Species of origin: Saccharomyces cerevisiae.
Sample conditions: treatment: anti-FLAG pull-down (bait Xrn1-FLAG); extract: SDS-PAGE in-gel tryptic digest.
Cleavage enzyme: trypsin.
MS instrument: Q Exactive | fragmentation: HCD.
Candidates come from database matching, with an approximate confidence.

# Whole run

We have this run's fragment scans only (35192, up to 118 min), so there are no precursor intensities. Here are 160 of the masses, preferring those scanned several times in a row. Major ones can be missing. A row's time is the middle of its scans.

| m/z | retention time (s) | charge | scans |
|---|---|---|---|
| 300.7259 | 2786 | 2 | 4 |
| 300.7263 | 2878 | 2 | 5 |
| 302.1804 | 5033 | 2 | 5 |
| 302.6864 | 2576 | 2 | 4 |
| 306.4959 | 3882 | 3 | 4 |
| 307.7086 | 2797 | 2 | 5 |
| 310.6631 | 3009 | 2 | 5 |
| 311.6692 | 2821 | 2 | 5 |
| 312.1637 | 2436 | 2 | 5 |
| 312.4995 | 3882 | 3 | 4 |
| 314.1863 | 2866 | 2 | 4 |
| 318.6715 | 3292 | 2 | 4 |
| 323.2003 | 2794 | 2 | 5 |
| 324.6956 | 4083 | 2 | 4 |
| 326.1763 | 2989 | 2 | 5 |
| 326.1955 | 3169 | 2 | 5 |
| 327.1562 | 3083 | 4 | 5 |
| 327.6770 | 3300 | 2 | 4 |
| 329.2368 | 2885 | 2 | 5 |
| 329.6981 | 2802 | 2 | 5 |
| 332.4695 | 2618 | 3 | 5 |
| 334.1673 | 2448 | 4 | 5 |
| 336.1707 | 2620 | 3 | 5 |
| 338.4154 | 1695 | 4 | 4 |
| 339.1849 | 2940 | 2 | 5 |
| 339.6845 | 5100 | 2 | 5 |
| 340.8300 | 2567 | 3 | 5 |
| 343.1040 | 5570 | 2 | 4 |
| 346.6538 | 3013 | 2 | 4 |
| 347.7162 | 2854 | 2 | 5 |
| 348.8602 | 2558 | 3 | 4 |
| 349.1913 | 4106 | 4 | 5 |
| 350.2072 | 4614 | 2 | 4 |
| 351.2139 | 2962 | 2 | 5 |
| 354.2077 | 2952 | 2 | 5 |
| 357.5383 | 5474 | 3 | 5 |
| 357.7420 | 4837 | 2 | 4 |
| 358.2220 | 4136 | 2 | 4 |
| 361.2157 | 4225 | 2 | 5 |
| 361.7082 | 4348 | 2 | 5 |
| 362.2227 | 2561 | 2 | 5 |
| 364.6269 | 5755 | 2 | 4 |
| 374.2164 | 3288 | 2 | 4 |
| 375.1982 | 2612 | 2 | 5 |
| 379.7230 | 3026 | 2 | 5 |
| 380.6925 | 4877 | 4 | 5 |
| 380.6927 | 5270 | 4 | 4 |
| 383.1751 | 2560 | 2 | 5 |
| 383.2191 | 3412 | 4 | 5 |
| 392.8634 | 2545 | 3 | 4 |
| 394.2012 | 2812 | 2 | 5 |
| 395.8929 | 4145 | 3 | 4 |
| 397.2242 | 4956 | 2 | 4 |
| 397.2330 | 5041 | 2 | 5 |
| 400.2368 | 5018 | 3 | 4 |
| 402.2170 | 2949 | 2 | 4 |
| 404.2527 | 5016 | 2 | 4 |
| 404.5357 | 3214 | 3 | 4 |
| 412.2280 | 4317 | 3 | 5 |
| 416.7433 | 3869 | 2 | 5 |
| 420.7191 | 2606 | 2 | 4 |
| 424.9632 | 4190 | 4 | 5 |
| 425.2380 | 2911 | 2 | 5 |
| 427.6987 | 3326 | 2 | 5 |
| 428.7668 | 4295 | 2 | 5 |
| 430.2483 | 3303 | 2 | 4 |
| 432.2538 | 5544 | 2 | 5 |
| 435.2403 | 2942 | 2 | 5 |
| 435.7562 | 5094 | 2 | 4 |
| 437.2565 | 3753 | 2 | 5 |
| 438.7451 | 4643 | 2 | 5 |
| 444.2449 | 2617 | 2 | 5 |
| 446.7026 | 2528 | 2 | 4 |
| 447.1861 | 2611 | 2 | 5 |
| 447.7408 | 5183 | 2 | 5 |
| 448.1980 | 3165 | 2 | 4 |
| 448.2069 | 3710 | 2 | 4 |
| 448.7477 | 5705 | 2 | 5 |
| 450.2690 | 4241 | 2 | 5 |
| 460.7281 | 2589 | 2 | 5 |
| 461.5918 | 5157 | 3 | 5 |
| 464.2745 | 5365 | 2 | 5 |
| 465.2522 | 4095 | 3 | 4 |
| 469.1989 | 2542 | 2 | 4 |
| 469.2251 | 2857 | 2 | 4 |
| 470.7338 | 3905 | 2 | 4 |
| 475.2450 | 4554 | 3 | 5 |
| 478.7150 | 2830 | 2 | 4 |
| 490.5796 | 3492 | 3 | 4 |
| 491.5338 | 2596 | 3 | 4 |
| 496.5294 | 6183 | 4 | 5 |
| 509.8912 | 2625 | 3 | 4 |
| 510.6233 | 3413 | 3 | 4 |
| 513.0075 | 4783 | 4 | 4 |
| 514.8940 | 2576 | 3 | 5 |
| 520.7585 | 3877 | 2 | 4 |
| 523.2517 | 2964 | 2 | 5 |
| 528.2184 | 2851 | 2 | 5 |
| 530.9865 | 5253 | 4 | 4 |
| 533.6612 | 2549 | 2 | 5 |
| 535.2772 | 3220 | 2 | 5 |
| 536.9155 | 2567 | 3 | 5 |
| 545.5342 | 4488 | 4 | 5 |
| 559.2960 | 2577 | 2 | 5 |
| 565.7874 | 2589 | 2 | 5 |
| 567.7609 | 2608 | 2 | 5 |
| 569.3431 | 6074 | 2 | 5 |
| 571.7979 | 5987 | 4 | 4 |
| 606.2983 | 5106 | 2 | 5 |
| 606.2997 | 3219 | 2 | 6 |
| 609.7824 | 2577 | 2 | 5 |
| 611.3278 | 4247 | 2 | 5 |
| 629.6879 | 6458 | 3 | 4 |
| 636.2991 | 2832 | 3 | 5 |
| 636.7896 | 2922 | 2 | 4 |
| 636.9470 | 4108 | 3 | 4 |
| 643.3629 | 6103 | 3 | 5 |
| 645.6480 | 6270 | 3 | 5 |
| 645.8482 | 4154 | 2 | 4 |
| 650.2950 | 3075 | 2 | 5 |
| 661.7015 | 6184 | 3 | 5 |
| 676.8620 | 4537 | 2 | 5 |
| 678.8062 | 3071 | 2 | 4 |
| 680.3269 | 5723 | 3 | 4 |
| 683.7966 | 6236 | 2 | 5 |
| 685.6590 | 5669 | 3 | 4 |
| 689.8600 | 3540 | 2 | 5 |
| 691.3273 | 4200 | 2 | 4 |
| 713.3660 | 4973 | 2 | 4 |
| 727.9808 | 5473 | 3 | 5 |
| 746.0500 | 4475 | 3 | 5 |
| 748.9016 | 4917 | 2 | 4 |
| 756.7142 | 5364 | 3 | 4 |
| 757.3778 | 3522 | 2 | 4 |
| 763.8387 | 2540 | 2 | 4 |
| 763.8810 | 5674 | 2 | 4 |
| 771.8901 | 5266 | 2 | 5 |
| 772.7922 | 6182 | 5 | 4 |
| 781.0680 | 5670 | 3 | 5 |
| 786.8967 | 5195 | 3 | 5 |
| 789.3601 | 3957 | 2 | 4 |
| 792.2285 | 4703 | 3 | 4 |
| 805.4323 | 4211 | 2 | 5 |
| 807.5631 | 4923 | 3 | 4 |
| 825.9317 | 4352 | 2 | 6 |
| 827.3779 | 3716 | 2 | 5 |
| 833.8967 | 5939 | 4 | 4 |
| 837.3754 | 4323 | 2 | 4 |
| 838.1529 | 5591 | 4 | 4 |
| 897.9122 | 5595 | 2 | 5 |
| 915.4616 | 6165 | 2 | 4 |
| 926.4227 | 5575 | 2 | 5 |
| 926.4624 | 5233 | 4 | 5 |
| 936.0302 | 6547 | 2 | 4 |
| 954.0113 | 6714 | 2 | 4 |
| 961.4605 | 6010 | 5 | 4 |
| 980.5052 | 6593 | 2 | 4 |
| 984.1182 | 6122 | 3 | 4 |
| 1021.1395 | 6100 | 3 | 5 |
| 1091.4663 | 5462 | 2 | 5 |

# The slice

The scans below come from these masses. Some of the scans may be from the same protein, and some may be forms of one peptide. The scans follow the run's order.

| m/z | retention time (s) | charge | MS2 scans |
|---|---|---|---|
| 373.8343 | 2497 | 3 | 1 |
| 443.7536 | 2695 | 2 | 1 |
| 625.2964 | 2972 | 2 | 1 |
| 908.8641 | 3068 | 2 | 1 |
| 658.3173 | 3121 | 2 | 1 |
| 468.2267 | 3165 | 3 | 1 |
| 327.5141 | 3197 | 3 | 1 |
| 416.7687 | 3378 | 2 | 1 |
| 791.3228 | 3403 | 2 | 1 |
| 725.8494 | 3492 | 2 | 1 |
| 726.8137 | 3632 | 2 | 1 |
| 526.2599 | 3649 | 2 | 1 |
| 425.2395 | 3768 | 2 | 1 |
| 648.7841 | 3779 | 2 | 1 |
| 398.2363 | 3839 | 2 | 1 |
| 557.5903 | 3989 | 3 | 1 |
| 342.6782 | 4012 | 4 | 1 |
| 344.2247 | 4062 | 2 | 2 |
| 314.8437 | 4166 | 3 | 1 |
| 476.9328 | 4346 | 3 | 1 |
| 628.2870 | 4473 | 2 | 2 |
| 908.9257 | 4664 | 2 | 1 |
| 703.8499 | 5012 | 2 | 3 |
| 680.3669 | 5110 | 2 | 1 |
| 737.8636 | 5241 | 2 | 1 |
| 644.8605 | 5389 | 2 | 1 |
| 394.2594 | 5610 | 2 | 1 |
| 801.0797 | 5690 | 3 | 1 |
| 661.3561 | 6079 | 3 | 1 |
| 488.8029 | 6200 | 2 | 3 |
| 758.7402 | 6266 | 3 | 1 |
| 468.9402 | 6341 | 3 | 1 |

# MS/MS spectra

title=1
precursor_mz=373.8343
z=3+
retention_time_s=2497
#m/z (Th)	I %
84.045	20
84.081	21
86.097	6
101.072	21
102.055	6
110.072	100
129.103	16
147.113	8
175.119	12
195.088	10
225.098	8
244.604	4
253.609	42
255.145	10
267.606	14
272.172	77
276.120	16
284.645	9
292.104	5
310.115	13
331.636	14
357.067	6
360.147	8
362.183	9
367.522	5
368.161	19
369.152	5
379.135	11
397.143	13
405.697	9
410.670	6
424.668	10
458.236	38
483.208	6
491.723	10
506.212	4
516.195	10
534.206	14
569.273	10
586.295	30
Matched peaks: no assignments
Interpretation: unassigned

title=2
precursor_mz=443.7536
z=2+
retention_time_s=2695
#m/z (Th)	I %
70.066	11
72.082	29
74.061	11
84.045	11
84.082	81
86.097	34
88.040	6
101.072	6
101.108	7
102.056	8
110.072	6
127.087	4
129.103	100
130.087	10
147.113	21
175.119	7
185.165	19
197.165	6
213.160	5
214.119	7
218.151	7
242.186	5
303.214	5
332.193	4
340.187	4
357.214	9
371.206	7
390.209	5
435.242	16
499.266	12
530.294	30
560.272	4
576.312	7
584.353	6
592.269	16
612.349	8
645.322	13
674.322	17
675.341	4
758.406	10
Matched peaks: 70.066 is Imm-P, 74.061 is Imm-T, 84.045 is Imm-Q-NH3, 84.082 is Imm-K-NH3, 86.097 is Imm-L/I, 88.040 is Imm-D, 101.072 is Imm-Q, 101.108 is a1, 129.103 is y1-H2O, 130.087 is y1-NH3, 147.113 is y1, 242.186 is b2, 332.193 is y3, 340.187 is b3-NH3, 357.214 is b3, 435.242 is precursor-NH3^2, 530.294 is y5, 645.322 is y6, 758.406 is y7
Interpretation: KLDPTGQK, probability 0.99

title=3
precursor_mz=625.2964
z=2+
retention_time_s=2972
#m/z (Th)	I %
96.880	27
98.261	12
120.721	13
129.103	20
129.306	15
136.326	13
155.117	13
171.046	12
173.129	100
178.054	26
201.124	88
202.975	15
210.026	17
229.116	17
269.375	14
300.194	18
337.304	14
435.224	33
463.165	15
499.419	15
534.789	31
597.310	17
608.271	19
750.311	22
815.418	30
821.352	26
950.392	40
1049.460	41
Matched peaks: 129.103 is y1-H2O, 173.129 is a2, 201.124 is b2, 229.116 is int(VE), 300.194 is b3, 750.311 is y6, 821.352 is y7, 950.392 is y8, 1049.460 is y9
Interpretation: SIVEANNNM[Oxidation]NK, probability 0.90

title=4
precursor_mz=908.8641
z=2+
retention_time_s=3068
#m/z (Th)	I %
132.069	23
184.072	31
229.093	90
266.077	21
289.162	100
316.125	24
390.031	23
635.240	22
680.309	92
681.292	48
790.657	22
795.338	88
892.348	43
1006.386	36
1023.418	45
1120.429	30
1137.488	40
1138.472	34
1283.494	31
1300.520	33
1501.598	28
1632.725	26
Matched peaks: 229.093 is b2, 289.162 is y3, 316.125 is b3, 681.292 is y7, 795.338 is y8, 892.348 is y9-NH3, 1006.386 is y10-NH3, 1023.418 is y10, 1120.429 is y11-NH3, 1137.488 is y11, 1283.494 is y12-NH3, 1300.520 is y12, 1501.598 is y14
Interpretation: NNSSNYNNNNGGYN[Deamidated]GGR, probability 0.70; NNSSNYNNNN[Deamidated]GGYNGGR, probability 0.25

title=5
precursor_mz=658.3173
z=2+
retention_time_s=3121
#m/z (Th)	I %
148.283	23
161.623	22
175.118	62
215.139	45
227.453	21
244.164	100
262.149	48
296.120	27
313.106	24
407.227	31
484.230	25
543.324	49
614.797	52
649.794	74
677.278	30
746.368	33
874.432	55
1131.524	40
Matched peaks: 175.118 is y1, 262.149 is y2, 296.120 is b3-H2O, 614.797 is y10^2, 649.794 is precursor-NH3^2, 746.368 is y6, 874.432 is y7, 1131.524 is y9
Interpretation: SPEQQQENLSR, probability 0.99

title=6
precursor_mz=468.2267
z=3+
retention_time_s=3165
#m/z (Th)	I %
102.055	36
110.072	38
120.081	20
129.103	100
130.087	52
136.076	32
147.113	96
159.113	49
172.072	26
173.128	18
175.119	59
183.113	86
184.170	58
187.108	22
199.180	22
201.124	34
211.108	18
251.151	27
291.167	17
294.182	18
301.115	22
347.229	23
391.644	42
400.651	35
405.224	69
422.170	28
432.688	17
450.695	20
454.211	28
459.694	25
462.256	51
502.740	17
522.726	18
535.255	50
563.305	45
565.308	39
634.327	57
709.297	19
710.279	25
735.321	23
Matched peaks: 102.055 is a1, 110.072 is Imm-H, 129.103 is y1-H2O, 130.087 is y1-NH3, 147.113 is y1, 201.124 is a2, 211.108 is b2-H2O, 347.229 is y3, 462.256 is y4, 522.726 is y9-NH3^2, 563.305 is y5, 735.321 is b6-H2O
Interpretation: EVLHC[Carbamidomethyl]NSTDTVK, probability 0.90

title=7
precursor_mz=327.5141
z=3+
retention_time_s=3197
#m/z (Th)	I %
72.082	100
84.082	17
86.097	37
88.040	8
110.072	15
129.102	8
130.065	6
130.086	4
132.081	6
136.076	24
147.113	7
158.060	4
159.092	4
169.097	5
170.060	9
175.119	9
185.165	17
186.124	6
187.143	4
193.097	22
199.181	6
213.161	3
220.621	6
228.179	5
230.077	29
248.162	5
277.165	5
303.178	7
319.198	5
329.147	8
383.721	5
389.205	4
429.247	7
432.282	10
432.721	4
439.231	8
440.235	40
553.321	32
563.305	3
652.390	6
Matched peaks: 72.082 is Imm-V, 86.097 is Imm-L/I, 88.040 is Imm-D, 110.072 is Imm-H, 175.119 is y1, 185.165 is int(VL-CO), 213.161 is int(VL), 220.621 is y3^2, 230.077 is int(DN), 277.165 is y4^2, 303.178 is y2, 329.147 is b3, 383.721 is y6^2, 432.721 is y7-NH3^2, 440.235 is y3, 553.321 is y4, 652.390 is y5
Interpretation: VDNVLHQR, probability 0.99

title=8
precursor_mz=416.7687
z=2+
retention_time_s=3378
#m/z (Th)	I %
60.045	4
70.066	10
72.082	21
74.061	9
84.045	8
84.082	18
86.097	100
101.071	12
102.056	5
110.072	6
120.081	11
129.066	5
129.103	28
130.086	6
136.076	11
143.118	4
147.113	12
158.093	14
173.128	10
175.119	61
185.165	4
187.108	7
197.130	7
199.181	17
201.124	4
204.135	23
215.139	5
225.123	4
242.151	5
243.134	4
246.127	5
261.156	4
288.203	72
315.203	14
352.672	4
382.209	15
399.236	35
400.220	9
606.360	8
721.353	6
Matched peaks: 70.066 is Imm-P, 84.082 is Imm-K-NH3, 86.097 is Imm-L/I, 129.103 is y1-H2O, 130.086 is y1-NH3, 136.076 is Imm-Y, 147.113 is y1, 199.181 is a2, 201.124 is y2-NH3, 315.203 is y3, 606.360 is y5
Interpretation: LLYKPAK, probability 0.85; something else, probability 0.15

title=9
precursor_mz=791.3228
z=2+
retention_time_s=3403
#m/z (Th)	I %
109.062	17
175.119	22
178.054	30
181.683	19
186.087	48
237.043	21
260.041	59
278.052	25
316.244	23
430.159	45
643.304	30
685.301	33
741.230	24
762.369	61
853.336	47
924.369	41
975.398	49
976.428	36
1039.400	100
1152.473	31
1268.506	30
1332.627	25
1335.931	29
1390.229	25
Matched peaks: 175.119 is y1, 186.087 is b2, 430.159 is b4, 853.336 is y7, 924.369 is y8, 975.398 is y9-CH4SO, 1039.400 is y9, 1152.473 is y10
Interpretation: ANEDIDADM[Oxidation]ESEAR, probability 0.90

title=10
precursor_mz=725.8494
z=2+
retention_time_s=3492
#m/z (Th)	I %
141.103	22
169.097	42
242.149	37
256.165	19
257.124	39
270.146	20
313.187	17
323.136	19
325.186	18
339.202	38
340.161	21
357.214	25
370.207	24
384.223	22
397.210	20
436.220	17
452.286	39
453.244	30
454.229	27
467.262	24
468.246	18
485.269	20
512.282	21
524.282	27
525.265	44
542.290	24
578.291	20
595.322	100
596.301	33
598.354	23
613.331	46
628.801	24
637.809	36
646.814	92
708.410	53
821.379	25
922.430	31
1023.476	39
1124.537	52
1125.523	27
Matched peaks: 357.214 is y3-H2O, 637.809 is y12-H2O^2, 646.814 is y12^2, 821.379 is y7, 922.430 is y8, 1023.476 is y9, 1124.537 is y10
Interpretation: GTPATTTTTEDDIK, probability 0.90

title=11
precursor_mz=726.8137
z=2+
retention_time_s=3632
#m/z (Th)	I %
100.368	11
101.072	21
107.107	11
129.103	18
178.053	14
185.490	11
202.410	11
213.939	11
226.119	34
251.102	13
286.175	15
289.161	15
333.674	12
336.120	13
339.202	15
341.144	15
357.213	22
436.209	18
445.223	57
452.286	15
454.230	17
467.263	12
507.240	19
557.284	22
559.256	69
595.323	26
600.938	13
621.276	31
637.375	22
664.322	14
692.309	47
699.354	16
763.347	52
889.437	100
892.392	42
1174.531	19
Matched peaks: 101.072 is Imm-Q, 251.102 is a2, 289.161 is y2, 336.120 is b3, 507.240 is y4, 559.256 is y10^2, 621.276 is y5, 692.309 is y6, 699.354 is y7-CH4SO, 763.347 is y7, 892.392 is y8, 1174.531 is y11
Interpretation: DYGPQEAANAM[Oxidation]NR, probability 0.99

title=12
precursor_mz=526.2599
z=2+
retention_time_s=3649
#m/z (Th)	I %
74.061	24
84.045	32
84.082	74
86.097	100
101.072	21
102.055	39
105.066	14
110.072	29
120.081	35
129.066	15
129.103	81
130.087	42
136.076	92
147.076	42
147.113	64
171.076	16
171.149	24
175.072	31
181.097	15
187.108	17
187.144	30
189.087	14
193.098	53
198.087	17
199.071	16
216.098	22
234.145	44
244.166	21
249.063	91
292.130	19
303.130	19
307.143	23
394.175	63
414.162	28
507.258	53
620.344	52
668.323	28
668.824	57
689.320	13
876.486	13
Matched peaks: 84.045 is Imm-E-H2O, 84.082 is Imm-K-NH3, 86.097 is Imm-L/I, 101.072 is Imm-Q, 102.055 is a1, 129.103 is y1-H2O, 130.087 is y1-NH3, 147.113 is y1, 189.087 is a2, 199.071 is b2-H2O, 303.130 is int(SSQ), 307.143 is y2, 394.175 is y3, 414.162 is b4-H2O, 507.258 is y4, 620.344 is y5
Interpretation: ESSQLLSC[Carbamidomethyl]K, probability 0.99

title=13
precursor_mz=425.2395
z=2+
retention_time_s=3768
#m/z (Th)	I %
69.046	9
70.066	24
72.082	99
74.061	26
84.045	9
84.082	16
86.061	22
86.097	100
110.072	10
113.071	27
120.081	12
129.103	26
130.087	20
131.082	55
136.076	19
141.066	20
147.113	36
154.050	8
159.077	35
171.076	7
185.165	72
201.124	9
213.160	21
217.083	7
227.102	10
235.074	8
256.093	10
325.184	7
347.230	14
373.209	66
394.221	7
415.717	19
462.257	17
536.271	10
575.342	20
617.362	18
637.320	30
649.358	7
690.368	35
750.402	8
Matched peaks: 70.066 is Imm-P, 72.082 is Imm-V, 74.061 is Imm-T, 84.045 is Imm-E-H2O, 84.082 is Imm-K-NH3, 86.097 is Imm-L/I, 129.103 is y1-H2O, 130.087 is y1-NH3, 136.076 is Imm-Y, 147.113 is y1, 185.165 is a2, 213.160 is b2, 227.102 is int(PE), 373.209 is y3, 536.271 is y4, 637.320 is y5, 750.402 is y6
Interpretation: VLTYPEK, probability 0.99

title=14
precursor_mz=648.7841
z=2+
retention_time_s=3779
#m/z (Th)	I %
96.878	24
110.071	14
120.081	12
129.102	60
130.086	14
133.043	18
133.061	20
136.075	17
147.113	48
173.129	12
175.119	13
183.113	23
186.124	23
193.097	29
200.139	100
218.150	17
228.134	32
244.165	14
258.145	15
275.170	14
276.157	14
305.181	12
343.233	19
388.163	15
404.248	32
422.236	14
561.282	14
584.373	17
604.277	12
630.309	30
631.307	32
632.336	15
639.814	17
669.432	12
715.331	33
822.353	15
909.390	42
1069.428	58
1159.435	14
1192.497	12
Matched peaks: 129.102 is y1-H2O, 130.086 is y1-NH3, 133.043 is Imm-C(cam), 147.113 is y1, 200.139 is a2, 228.134 is b2, 258.145 is y2-H2O, 276.157 is y2, 388.163 is b3, 561.282 is y5, 822.353 is y7, 909.390 is y8, 1069.428 is y9
Interpretation: NLC[Carbamidomethyl]STC[Carbamidomethyl]GLDEK, probability 0.99

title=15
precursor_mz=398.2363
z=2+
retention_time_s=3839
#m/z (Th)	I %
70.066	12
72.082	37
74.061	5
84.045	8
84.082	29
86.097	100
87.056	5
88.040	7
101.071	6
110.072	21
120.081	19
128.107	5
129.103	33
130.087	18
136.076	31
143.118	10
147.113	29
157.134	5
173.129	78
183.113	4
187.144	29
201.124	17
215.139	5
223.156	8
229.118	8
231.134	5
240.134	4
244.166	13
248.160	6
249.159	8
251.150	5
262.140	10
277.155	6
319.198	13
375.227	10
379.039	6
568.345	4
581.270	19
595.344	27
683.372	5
Matched peaks: 74.061 is Imm-T, 84.082 is Imm-K-NH3, 86.097 is Imm-L/I, 129.103 is y1-H2O, 130.087 is y1-NH3, 136.076 is Imm-Y, 147.113 is y1, 173.129 is a2, 183.113 is b2-H2O, 201.124 is b2, 231.134 is y2-NH3, 248.160 is y2, 249.159 is int(IY-CO), 277.155 is int(IY), 319.198 is y3, 595.344 is y5
Interpretation: SIYIATK, probability 0.95

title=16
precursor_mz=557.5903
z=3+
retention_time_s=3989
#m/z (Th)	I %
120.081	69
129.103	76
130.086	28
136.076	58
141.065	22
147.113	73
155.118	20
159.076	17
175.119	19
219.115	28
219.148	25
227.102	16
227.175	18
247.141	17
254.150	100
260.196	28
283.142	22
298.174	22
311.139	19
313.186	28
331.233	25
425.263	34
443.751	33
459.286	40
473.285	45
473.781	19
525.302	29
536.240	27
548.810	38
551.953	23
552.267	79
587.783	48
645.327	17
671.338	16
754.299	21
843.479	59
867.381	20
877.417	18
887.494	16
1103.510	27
Matched peaks: 120.081 is Imm-F, 129.103 is y1-H2O, 130.086 is y1-NH3, 136.076 is Imm-Y, 147.113 is y1, 159.076 is a2, 552.267 is y10^2, 587.783 is y11^2, 877.417 is y8, 1103.510 is y10
Interpretation: ADFYAPETEGDEAKK, probability 0.90

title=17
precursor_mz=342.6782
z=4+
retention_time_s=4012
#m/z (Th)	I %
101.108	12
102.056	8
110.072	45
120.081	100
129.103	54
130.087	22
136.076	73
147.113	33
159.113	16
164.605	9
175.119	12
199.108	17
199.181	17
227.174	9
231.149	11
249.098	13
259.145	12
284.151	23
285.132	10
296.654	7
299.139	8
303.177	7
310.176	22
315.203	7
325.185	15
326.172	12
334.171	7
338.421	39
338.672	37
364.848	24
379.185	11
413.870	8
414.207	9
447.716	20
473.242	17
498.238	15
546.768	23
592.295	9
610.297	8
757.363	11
Matched peaks: 101.108 is a1, 110.072 is Imm-H, 120.081 is Imm-F, 129.103 is y1-H2O, 130.087 is y1-NH3, 136.076 is Imm-Y, 147.113 is y1, 199.108 is int(PT), 259.145 is b2-NH3, 310.176 is y2, 338.421 is precursor-NH3^4, 338.672 is precursor-NH3^4+i, 364.848 is y8^3, 379.185 is y5^2, 413.870 is y9^3, 414.207 is y9^3+i, 447.716 is y6^2, 473.242 is y3, 498.238 is y7^2, 546.768 is y8^2, 610.297 is y4, 757.363 is y5
Interpretation: KFPTHFHYYK, probability 0.99

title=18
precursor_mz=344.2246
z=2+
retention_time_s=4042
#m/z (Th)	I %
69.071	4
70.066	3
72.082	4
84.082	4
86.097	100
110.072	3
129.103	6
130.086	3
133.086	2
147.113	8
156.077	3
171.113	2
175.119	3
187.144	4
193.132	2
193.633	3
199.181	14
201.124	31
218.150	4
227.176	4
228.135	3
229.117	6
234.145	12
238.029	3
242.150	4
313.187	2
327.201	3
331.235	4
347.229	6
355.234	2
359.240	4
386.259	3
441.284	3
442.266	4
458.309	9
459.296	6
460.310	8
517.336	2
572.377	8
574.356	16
Matched peaks: 84.082 is Imm-K-NH3, 86.097 is Imm-L/I, 129.103 is y1-H2O, 130.086 is y1-NH3, 147.113 is y1, 171.113 is b2, 199.181 is int(LL-CO), 201.124 is int(LS), 227.176 is int(LL), 228.135 is b3, 234.145 is y2, 347.229 is y3, 460.310 is y4, 517.336 is y5, 574.356 is y6
Interpretation: IGGLLSK, probability 0.98

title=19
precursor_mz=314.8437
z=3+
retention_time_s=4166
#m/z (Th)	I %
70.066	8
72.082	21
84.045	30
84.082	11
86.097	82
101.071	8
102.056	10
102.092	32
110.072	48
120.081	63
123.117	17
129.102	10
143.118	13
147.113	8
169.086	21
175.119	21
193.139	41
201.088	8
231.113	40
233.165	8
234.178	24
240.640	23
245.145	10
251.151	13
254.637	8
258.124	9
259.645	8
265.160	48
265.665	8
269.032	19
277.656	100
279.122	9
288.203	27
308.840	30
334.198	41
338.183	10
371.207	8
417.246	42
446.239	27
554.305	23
Matched peaks: 84.045 is Imm-E-H2O, 86.097 is Imm-L/I, 101.071 is a1, 102.056 is Imm-E, 110.072 is Imm-H, 120.081 is Imm-F, 175.119 is y1, 251.151 is int(LH), 254.637 is b4-H2O^2, 258.124 is b2-H2O, 277.656 is y4^2, 288.203 is y2, 308.840 is precursor-H2O^3, 334.198 is y5^2, 371.207 is b3-H2O, 417.246 is y3, 554.305 is y4
Interpretation: QFLHELR, probability 0.99

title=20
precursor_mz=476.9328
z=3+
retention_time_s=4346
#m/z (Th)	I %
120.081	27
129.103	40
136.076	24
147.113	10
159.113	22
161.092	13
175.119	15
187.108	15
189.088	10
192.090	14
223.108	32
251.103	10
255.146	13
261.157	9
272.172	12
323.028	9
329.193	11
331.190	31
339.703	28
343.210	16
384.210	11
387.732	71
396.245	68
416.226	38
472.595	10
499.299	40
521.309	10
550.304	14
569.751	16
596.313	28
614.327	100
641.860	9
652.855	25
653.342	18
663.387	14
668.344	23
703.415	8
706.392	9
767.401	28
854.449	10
Matched peaks: 175.119 is y1, 596.313 is b6-H2O, 614.327 is b6
Interpretation: IQASDVNIIGKDR, probability 0.60; something else, probability 0.40

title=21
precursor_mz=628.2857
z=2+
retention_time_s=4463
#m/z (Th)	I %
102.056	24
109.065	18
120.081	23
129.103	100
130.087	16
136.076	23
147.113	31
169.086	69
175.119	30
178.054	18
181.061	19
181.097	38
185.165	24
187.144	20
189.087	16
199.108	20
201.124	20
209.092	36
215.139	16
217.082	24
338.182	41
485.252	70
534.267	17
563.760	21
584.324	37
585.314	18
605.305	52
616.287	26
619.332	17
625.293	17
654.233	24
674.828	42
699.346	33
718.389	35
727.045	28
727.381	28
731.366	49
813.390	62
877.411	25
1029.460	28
Matched peaks: 102.056 is a1, 120.081 is Imm-F, 136.076 is Imm-Y, 175.119 is y1, 199.108 is a2, 209.092 is b2-H2O, 338.182 is y2, 485.252 is y3, 563.760 is y9^2, 584.324 is y4, 654.233 is b6-H2O, 699.346 is y5, 813.390 is y6, 1029.460 is y8
Interpretation: EPSENDVFYR, probability 0.99

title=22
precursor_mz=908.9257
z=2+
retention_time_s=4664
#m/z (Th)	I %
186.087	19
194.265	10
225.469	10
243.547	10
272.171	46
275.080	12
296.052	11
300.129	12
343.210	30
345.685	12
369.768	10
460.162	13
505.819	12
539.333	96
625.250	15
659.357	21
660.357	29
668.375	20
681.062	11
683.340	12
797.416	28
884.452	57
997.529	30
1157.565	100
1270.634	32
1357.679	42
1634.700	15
Matched peaks: 186.087 is b2, 272.171 is y2, 275.080 is int(NC[Carbamidomethyl]), 300.129 is b3, 343.210 is y3, 460.162 is b4, 539.333 is y5, 668.375 is y6, 797.416 is y7, 884.452 is y8, 997.529 is y9, 1157.565 is y10, 1270.634 is y11, 1357.679 is y12
Interpretation: GQNC[Carbamidomethyl]SIC[Carbamidomethyl]LSEEPVAPR, probability 0.90

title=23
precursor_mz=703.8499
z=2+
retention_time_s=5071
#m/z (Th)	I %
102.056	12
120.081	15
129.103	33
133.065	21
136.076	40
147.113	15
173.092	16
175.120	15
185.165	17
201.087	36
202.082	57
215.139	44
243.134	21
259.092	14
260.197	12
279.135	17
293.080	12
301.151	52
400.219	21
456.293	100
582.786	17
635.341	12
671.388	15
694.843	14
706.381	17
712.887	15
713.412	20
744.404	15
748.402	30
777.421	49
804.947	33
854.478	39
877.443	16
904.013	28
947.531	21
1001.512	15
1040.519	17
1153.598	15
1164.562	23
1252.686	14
Matched peaks: 102.056 is Imm-E, 129.103 is y1-H2O, 147.113 is y1, 173.092 is a2, 201.087 is b2, 260.197 is y2, 635.341 is y5, 694.843 is precursor-NH3^2, 706.381 is y6, 777.421 is y7, 947.531 is y9
Interpretation: AEEEGIAAVEM[Oxidation]LK isolated at M+1, probability 0.90; EIYEQFAHELK, probability 0.10

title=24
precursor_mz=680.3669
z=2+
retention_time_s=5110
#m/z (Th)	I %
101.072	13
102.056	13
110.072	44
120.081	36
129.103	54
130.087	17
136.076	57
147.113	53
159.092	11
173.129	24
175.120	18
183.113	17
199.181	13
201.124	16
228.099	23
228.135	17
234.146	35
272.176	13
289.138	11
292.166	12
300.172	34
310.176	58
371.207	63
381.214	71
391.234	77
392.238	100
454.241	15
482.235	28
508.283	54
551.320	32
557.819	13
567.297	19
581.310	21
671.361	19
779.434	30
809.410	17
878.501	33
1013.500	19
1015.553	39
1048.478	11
Matched peaks: 110.072 is Imm-H, 120.081 is Imm-F, 129.103 is y1-H2O, 130.087 is y1-NH3, 147.113 is y1, 173.129 is int(TV-CO), 183.113 is int(TV-H2O), 201.124 is int(TV), 228.099 is b3-H2O, 234.146 is y2, 381.214 is y7-H2O^2, 454.241 is a5, 482.235 is b5, 508.283 is y9^2, 551.320 is y5, 557.819 is y10^2, 581.310 is b6, 671.361 is precursor-H2O^2, 779.434 is y7, 809.410 is b8, 878.501 is y8, 1013.500 is b10, 1015.553 is y9
Interpretation: GSTVHVIDFGLSK, probability 0.99

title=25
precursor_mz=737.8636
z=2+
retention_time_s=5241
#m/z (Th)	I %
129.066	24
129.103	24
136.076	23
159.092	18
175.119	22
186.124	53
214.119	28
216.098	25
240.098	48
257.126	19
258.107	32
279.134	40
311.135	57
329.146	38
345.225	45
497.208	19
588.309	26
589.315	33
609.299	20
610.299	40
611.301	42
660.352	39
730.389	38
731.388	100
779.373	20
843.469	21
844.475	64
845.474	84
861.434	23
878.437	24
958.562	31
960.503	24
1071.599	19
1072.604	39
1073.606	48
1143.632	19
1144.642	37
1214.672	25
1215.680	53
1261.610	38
Matched peaks: 129.103 is y1-H2O, 159.092 is Imm-W, 186.124 is a2, 214.119 is b2, 311.135 is b3-H2O, 329.146 is b3, 861.434 is y7, 960.503 is y8, 1261.610 is y10
Interpretation: NVDWVQIEETNK, probability 0.90

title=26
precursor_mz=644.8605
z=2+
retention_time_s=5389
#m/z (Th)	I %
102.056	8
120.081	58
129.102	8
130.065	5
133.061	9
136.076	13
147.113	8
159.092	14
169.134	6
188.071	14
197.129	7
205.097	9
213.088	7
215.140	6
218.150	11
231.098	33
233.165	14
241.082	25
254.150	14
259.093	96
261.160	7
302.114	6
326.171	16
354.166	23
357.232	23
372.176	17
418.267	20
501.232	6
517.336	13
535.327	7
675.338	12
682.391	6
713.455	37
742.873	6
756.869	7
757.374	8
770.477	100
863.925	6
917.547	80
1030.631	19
Matched peaks: 102.056 is a1, 120.081 is Imm-F, 129.102 is y1-H2O, 147.113 is y1, 169.134 is int(PV-CO), 197.129 is int(PV), 205.097 is int(FG), 218.150 is y2, 231.098 is a2, 233.165 is int(IF-CO), 241.082 is b2-H2O, 254.150 is int(GPV), 259.093 is b2, 261.160 is int(IF), 354.166 is b3-H2O, 357.232 is y7^2, 372.176 is b3, 418.267 is y4, 501.232 is b4-H2O, 517.336 is y5, 713.455 is y7, 770.477 is y8, 917.547 is y9, 1030.631 is y10
Interpretation: EEIFGPVVTVAK, probability 0.99

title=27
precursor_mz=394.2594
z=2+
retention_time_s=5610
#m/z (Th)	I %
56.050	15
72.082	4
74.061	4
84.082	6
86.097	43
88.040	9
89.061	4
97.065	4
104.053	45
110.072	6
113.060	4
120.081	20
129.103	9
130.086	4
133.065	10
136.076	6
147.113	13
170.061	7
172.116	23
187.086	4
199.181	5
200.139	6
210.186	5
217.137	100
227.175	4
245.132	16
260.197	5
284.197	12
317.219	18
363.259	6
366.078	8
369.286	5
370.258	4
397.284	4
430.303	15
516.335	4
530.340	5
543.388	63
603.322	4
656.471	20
Matched peaks: 84.082 is Imm-K-NH3, 86.097 is Imm-L/I, 104.053 is Imm-M, 129.103 is y1-H2O, 130.086 is y1-NH3, 147.113 is y1, 199.181 is int(IL-CO), 217.137 is a2, 227.175 is int(IL), 245.132 is b2, 260.197 is y2, 284.197 is int(LLG), 317.219 is y3, 397.284 is int(ILLG), 430.303 is y4, 543.388 is y5, 656.471 is y6
Interpretation: MILLGLK, probability 0.99

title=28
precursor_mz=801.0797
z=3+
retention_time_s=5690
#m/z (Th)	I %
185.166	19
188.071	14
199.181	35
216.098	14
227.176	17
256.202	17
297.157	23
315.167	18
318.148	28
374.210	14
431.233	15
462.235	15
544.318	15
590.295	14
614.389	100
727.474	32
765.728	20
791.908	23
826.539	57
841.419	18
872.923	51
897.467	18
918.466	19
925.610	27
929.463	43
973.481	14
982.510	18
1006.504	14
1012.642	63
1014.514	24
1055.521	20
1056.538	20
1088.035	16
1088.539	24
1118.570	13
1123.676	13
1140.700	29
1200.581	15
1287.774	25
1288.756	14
Matched peaks: 199.181 is a2, 227.176 is b2, 318.148 is int(IM[Oxidation]G), 374.210 is b3, 431.233 is b4, 544.318 is b5, 872.923 is y16^2, 897.467 is y17-CH4SO^2, 918.466 is y8, 929.463 is y17^2, 982.510 is y19-CH4SO^2, 1014.514 is y19^2, 1055.521 is y9, 1088.035 is y20^2, 1088.539 is y20^2+i
Interpretation: IIM[Oxidation]GLLGM[Oxidation]SVGELHGSLTQEQR, probability 0.90

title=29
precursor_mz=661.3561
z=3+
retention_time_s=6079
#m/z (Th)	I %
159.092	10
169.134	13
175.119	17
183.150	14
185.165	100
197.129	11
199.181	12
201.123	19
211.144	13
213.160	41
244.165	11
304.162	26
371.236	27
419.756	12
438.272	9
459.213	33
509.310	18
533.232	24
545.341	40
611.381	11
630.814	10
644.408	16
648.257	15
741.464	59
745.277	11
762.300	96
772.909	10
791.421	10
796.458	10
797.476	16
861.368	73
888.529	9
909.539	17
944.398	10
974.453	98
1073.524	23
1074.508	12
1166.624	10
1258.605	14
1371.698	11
Matched peaks: 175.119 is y1, 183.150 is int(PI-CO), 185.165 is a2, 201.123 is int(IS), 211.144 is int(PI), 213.160 is b2, 304.162 is y2, 438.272 is int(PIIN), 509.310 is int(PIINA), 533.232 is y4, 611.381 is b6, 648.257 is y5, 745.277 is y6-NH3, 762.300 is y6, 791.421 is y14^2, 861.368 is y7, 909.539 is b9, 974.453 is y8, 1073.524 is y9, 1258.605 is y11, 1371.698 is y12
Interpretation: VISTPIINAVLVNDNDER, probability 0.99

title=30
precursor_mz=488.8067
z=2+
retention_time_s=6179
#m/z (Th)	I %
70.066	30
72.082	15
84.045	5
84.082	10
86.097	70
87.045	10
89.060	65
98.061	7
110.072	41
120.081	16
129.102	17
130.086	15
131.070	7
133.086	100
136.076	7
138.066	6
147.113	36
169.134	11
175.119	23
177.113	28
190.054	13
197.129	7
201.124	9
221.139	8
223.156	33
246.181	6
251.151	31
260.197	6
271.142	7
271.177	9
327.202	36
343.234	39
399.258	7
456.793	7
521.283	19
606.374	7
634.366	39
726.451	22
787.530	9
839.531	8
Matched peaks: no assignments
Interpretation: none found
Some peaks fit a peptide that may have been co-isolated: HINVGIPVK (2+, m/z 488.80): 147.113 is y1, 246.181 is y2, 251.151 is b2, 343.234 is y3, 521.283 is b5, 634.366 is b6, 726.451 is y7, 839.531 is y8

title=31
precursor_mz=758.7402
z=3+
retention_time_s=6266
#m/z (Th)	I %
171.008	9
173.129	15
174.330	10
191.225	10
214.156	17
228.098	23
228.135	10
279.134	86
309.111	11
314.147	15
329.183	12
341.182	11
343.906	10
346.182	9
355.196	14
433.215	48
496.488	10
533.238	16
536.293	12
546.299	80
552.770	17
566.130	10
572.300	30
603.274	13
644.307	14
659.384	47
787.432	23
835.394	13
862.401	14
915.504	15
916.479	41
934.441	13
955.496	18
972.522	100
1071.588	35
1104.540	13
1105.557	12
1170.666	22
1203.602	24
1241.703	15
Matched peaks: 228.098 is b3-H2O, 228.135 is int(LN), 314.147 is int(GQQ), 329.183 is int(TLN), 341.182 is b4-H2O, 346.182 is y3, 433.215 is y4, 536.293 is y10^2, 546.299 is y5, 572.300 is b6, 659.384 is y6, 787.432 is y7, 915.504 is y8, 934.441 is b9, 955.496 is y9-NH3, 972.522 is y9, 1071.588 is y10, 1104.540 is b11, 1170.666 is y11, 1203.602 is b12, 1241.703 is y12
Interpretation: GSTLNVSQM[Oxidation]VAVVGQQIISGNR, probability 0.90

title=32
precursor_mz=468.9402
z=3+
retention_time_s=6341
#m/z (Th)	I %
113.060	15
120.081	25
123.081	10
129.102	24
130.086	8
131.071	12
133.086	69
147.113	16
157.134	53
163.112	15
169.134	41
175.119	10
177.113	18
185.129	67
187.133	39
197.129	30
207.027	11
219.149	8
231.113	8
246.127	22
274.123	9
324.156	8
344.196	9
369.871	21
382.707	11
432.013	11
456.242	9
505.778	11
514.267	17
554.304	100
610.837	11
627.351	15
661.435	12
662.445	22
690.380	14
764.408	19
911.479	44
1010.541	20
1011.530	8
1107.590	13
Matched peaks: 120.081 is Imm-F, 129.102 is y1-H2O, 130.086 is y1-NH3, 147.113 is y1, 157.134 is a2, 169.134 is int(PV-CO), 185.129 is b2, 197.129 is int(PV), 344.196 is int(PVF), 369.871 is y9^3, 382.707 is y6^2, 456.242 is y7^2, 505.778 is y8^2, 514.267 is y4, 554.304 is y9^2, 627.351 is y5, 764.408 is y6, 911.479 is y7, 1010.541 is y8, 1107.590 is y9
Interpretation: LALPVFHIGYFK, probability 0.99

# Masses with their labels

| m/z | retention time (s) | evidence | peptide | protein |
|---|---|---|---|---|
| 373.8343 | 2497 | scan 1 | unknown | - |
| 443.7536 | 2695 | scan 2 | KLDPTGQK | DRS1 |
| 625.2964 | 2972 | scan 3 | SIVEANNNM[Oxidation]NK | RPA190 |
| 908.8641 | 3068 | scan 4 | NNSSNYNNNNGGYN[Deamidated]GGR (site uncertain) | DED1 |
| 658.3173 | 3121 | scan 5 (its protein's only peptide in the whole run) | SPEQQQENLSR | TAX4 (rests on one peptide) |
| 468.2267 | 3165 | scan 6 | EVLHC[Carbamidomethyl]NSTDTVK | SHP1 |
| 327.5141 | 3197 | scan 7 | VDNVLHQR | WTM1 |
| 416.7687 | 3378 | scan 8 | LLYKPAK | DRS1 |
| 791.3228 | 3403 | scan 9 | ANEDIDADM[Oxidation]ESEAR | IOC4 |
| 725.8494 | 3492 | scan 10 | GTPATTTTTEDDIK | RMD9 |
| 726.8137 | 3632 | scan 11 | DYGPQEAANAM[Oxidation]NR | RPO31 |
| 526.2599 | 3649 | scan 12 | ESSQLLSC[Carbamidomethyl]K | SFB2 |
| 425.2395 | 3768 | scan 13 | VLTYPEK | RPO31 |
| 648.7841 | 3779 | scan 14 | NLC[Carbamidomethyl]STC[Carbamidomethyl]GLDEK | RPA190 |
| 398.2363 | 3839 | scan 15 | SIYIATK | CLA4 |
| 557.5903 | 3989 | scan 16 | ADFYAPETEGDEAKK | DRS1 |
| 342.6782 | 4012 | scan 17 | KFPTHFHYYK | HRR25 |
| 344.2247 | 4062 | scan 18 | IGGLLSK | RPO31 (or a close relative) |
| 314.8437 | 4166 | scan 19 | QFLHELR | RPO31 |
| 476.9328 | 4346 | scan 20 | IQASDVNIIGKDR (uncertain) | RPO31, if the peptide is right |
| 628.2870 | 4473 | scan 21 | EPSENDVFYR | RPO31 |
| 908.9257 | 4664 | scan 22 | GQNC[Carbamidomethyl]SIC[Carbamidomethyl]LSEEPVAPR | MAG2 |
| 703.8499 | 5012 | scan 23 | AEEEGIAAVEM[Oxidation]LK isolated at M+1 | LPD1 |
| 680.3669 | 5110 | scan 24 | GSTVHVIDFGLSK | HRR25 |
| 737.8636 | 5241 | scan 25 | NVDWVQIEETNK | DRS1 |
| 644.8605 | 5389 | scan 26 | EEIFGPVVTVAK | ALD6 |
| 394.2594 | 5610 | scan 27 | MILLGLK | VAS1 |
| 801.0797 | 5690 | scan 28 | IIM[Oxidation]GLLGM[Oxidation]SVGELHGSLTQEQR | DRS1 |
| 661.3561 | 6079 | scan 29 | VISTPIINAVLVNDNDER | RPO31 |
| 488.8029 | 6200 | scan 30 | unknown | - |
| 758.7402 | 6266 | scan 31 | GSTLNVSQM[Oxidation]VAVVGQQIISGNR | RPO31 |
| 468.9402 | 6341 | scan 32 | LALPVFHIGYFK | RPO31 |

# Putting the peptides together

- Scans 2, 8, 16, 25 and 28: 5 peptides of ATP-dependent RNA helicase DRS1 (DRS1, P32892). These scans cover residues 213-227, 293-299, 473-480, 497-518 and 615-626 of its 752 residues.
- Scans 3 and 14: 2 peptides of DNA-directed RNA polymerase I subunit RPA190 (RPA190, P10964). These scans cover residues 60-70 and 1431-1441 of its 1664 residues.
- Scans 11, 13, 18, 19, 21, 29, 31 and 32: 8 peptides of DNA-directed RNA polymerase III subunit RPC1 (RPO31, P04051). These scans cover residues 86-97, 122-128, 401-407, 684-696, 766-772, 801-822, 1135-1152 and 1250-1259 of its 1460 residues. 1 of the peptides could also come from a close relative. Scan 20 may belong here too.
- Scans 17 and 24: 2 peptides of Casein kinase I homolog HRR25 (HRR25, P29295). These scans cover residues 142-154 and 343-352 of its 494 residues.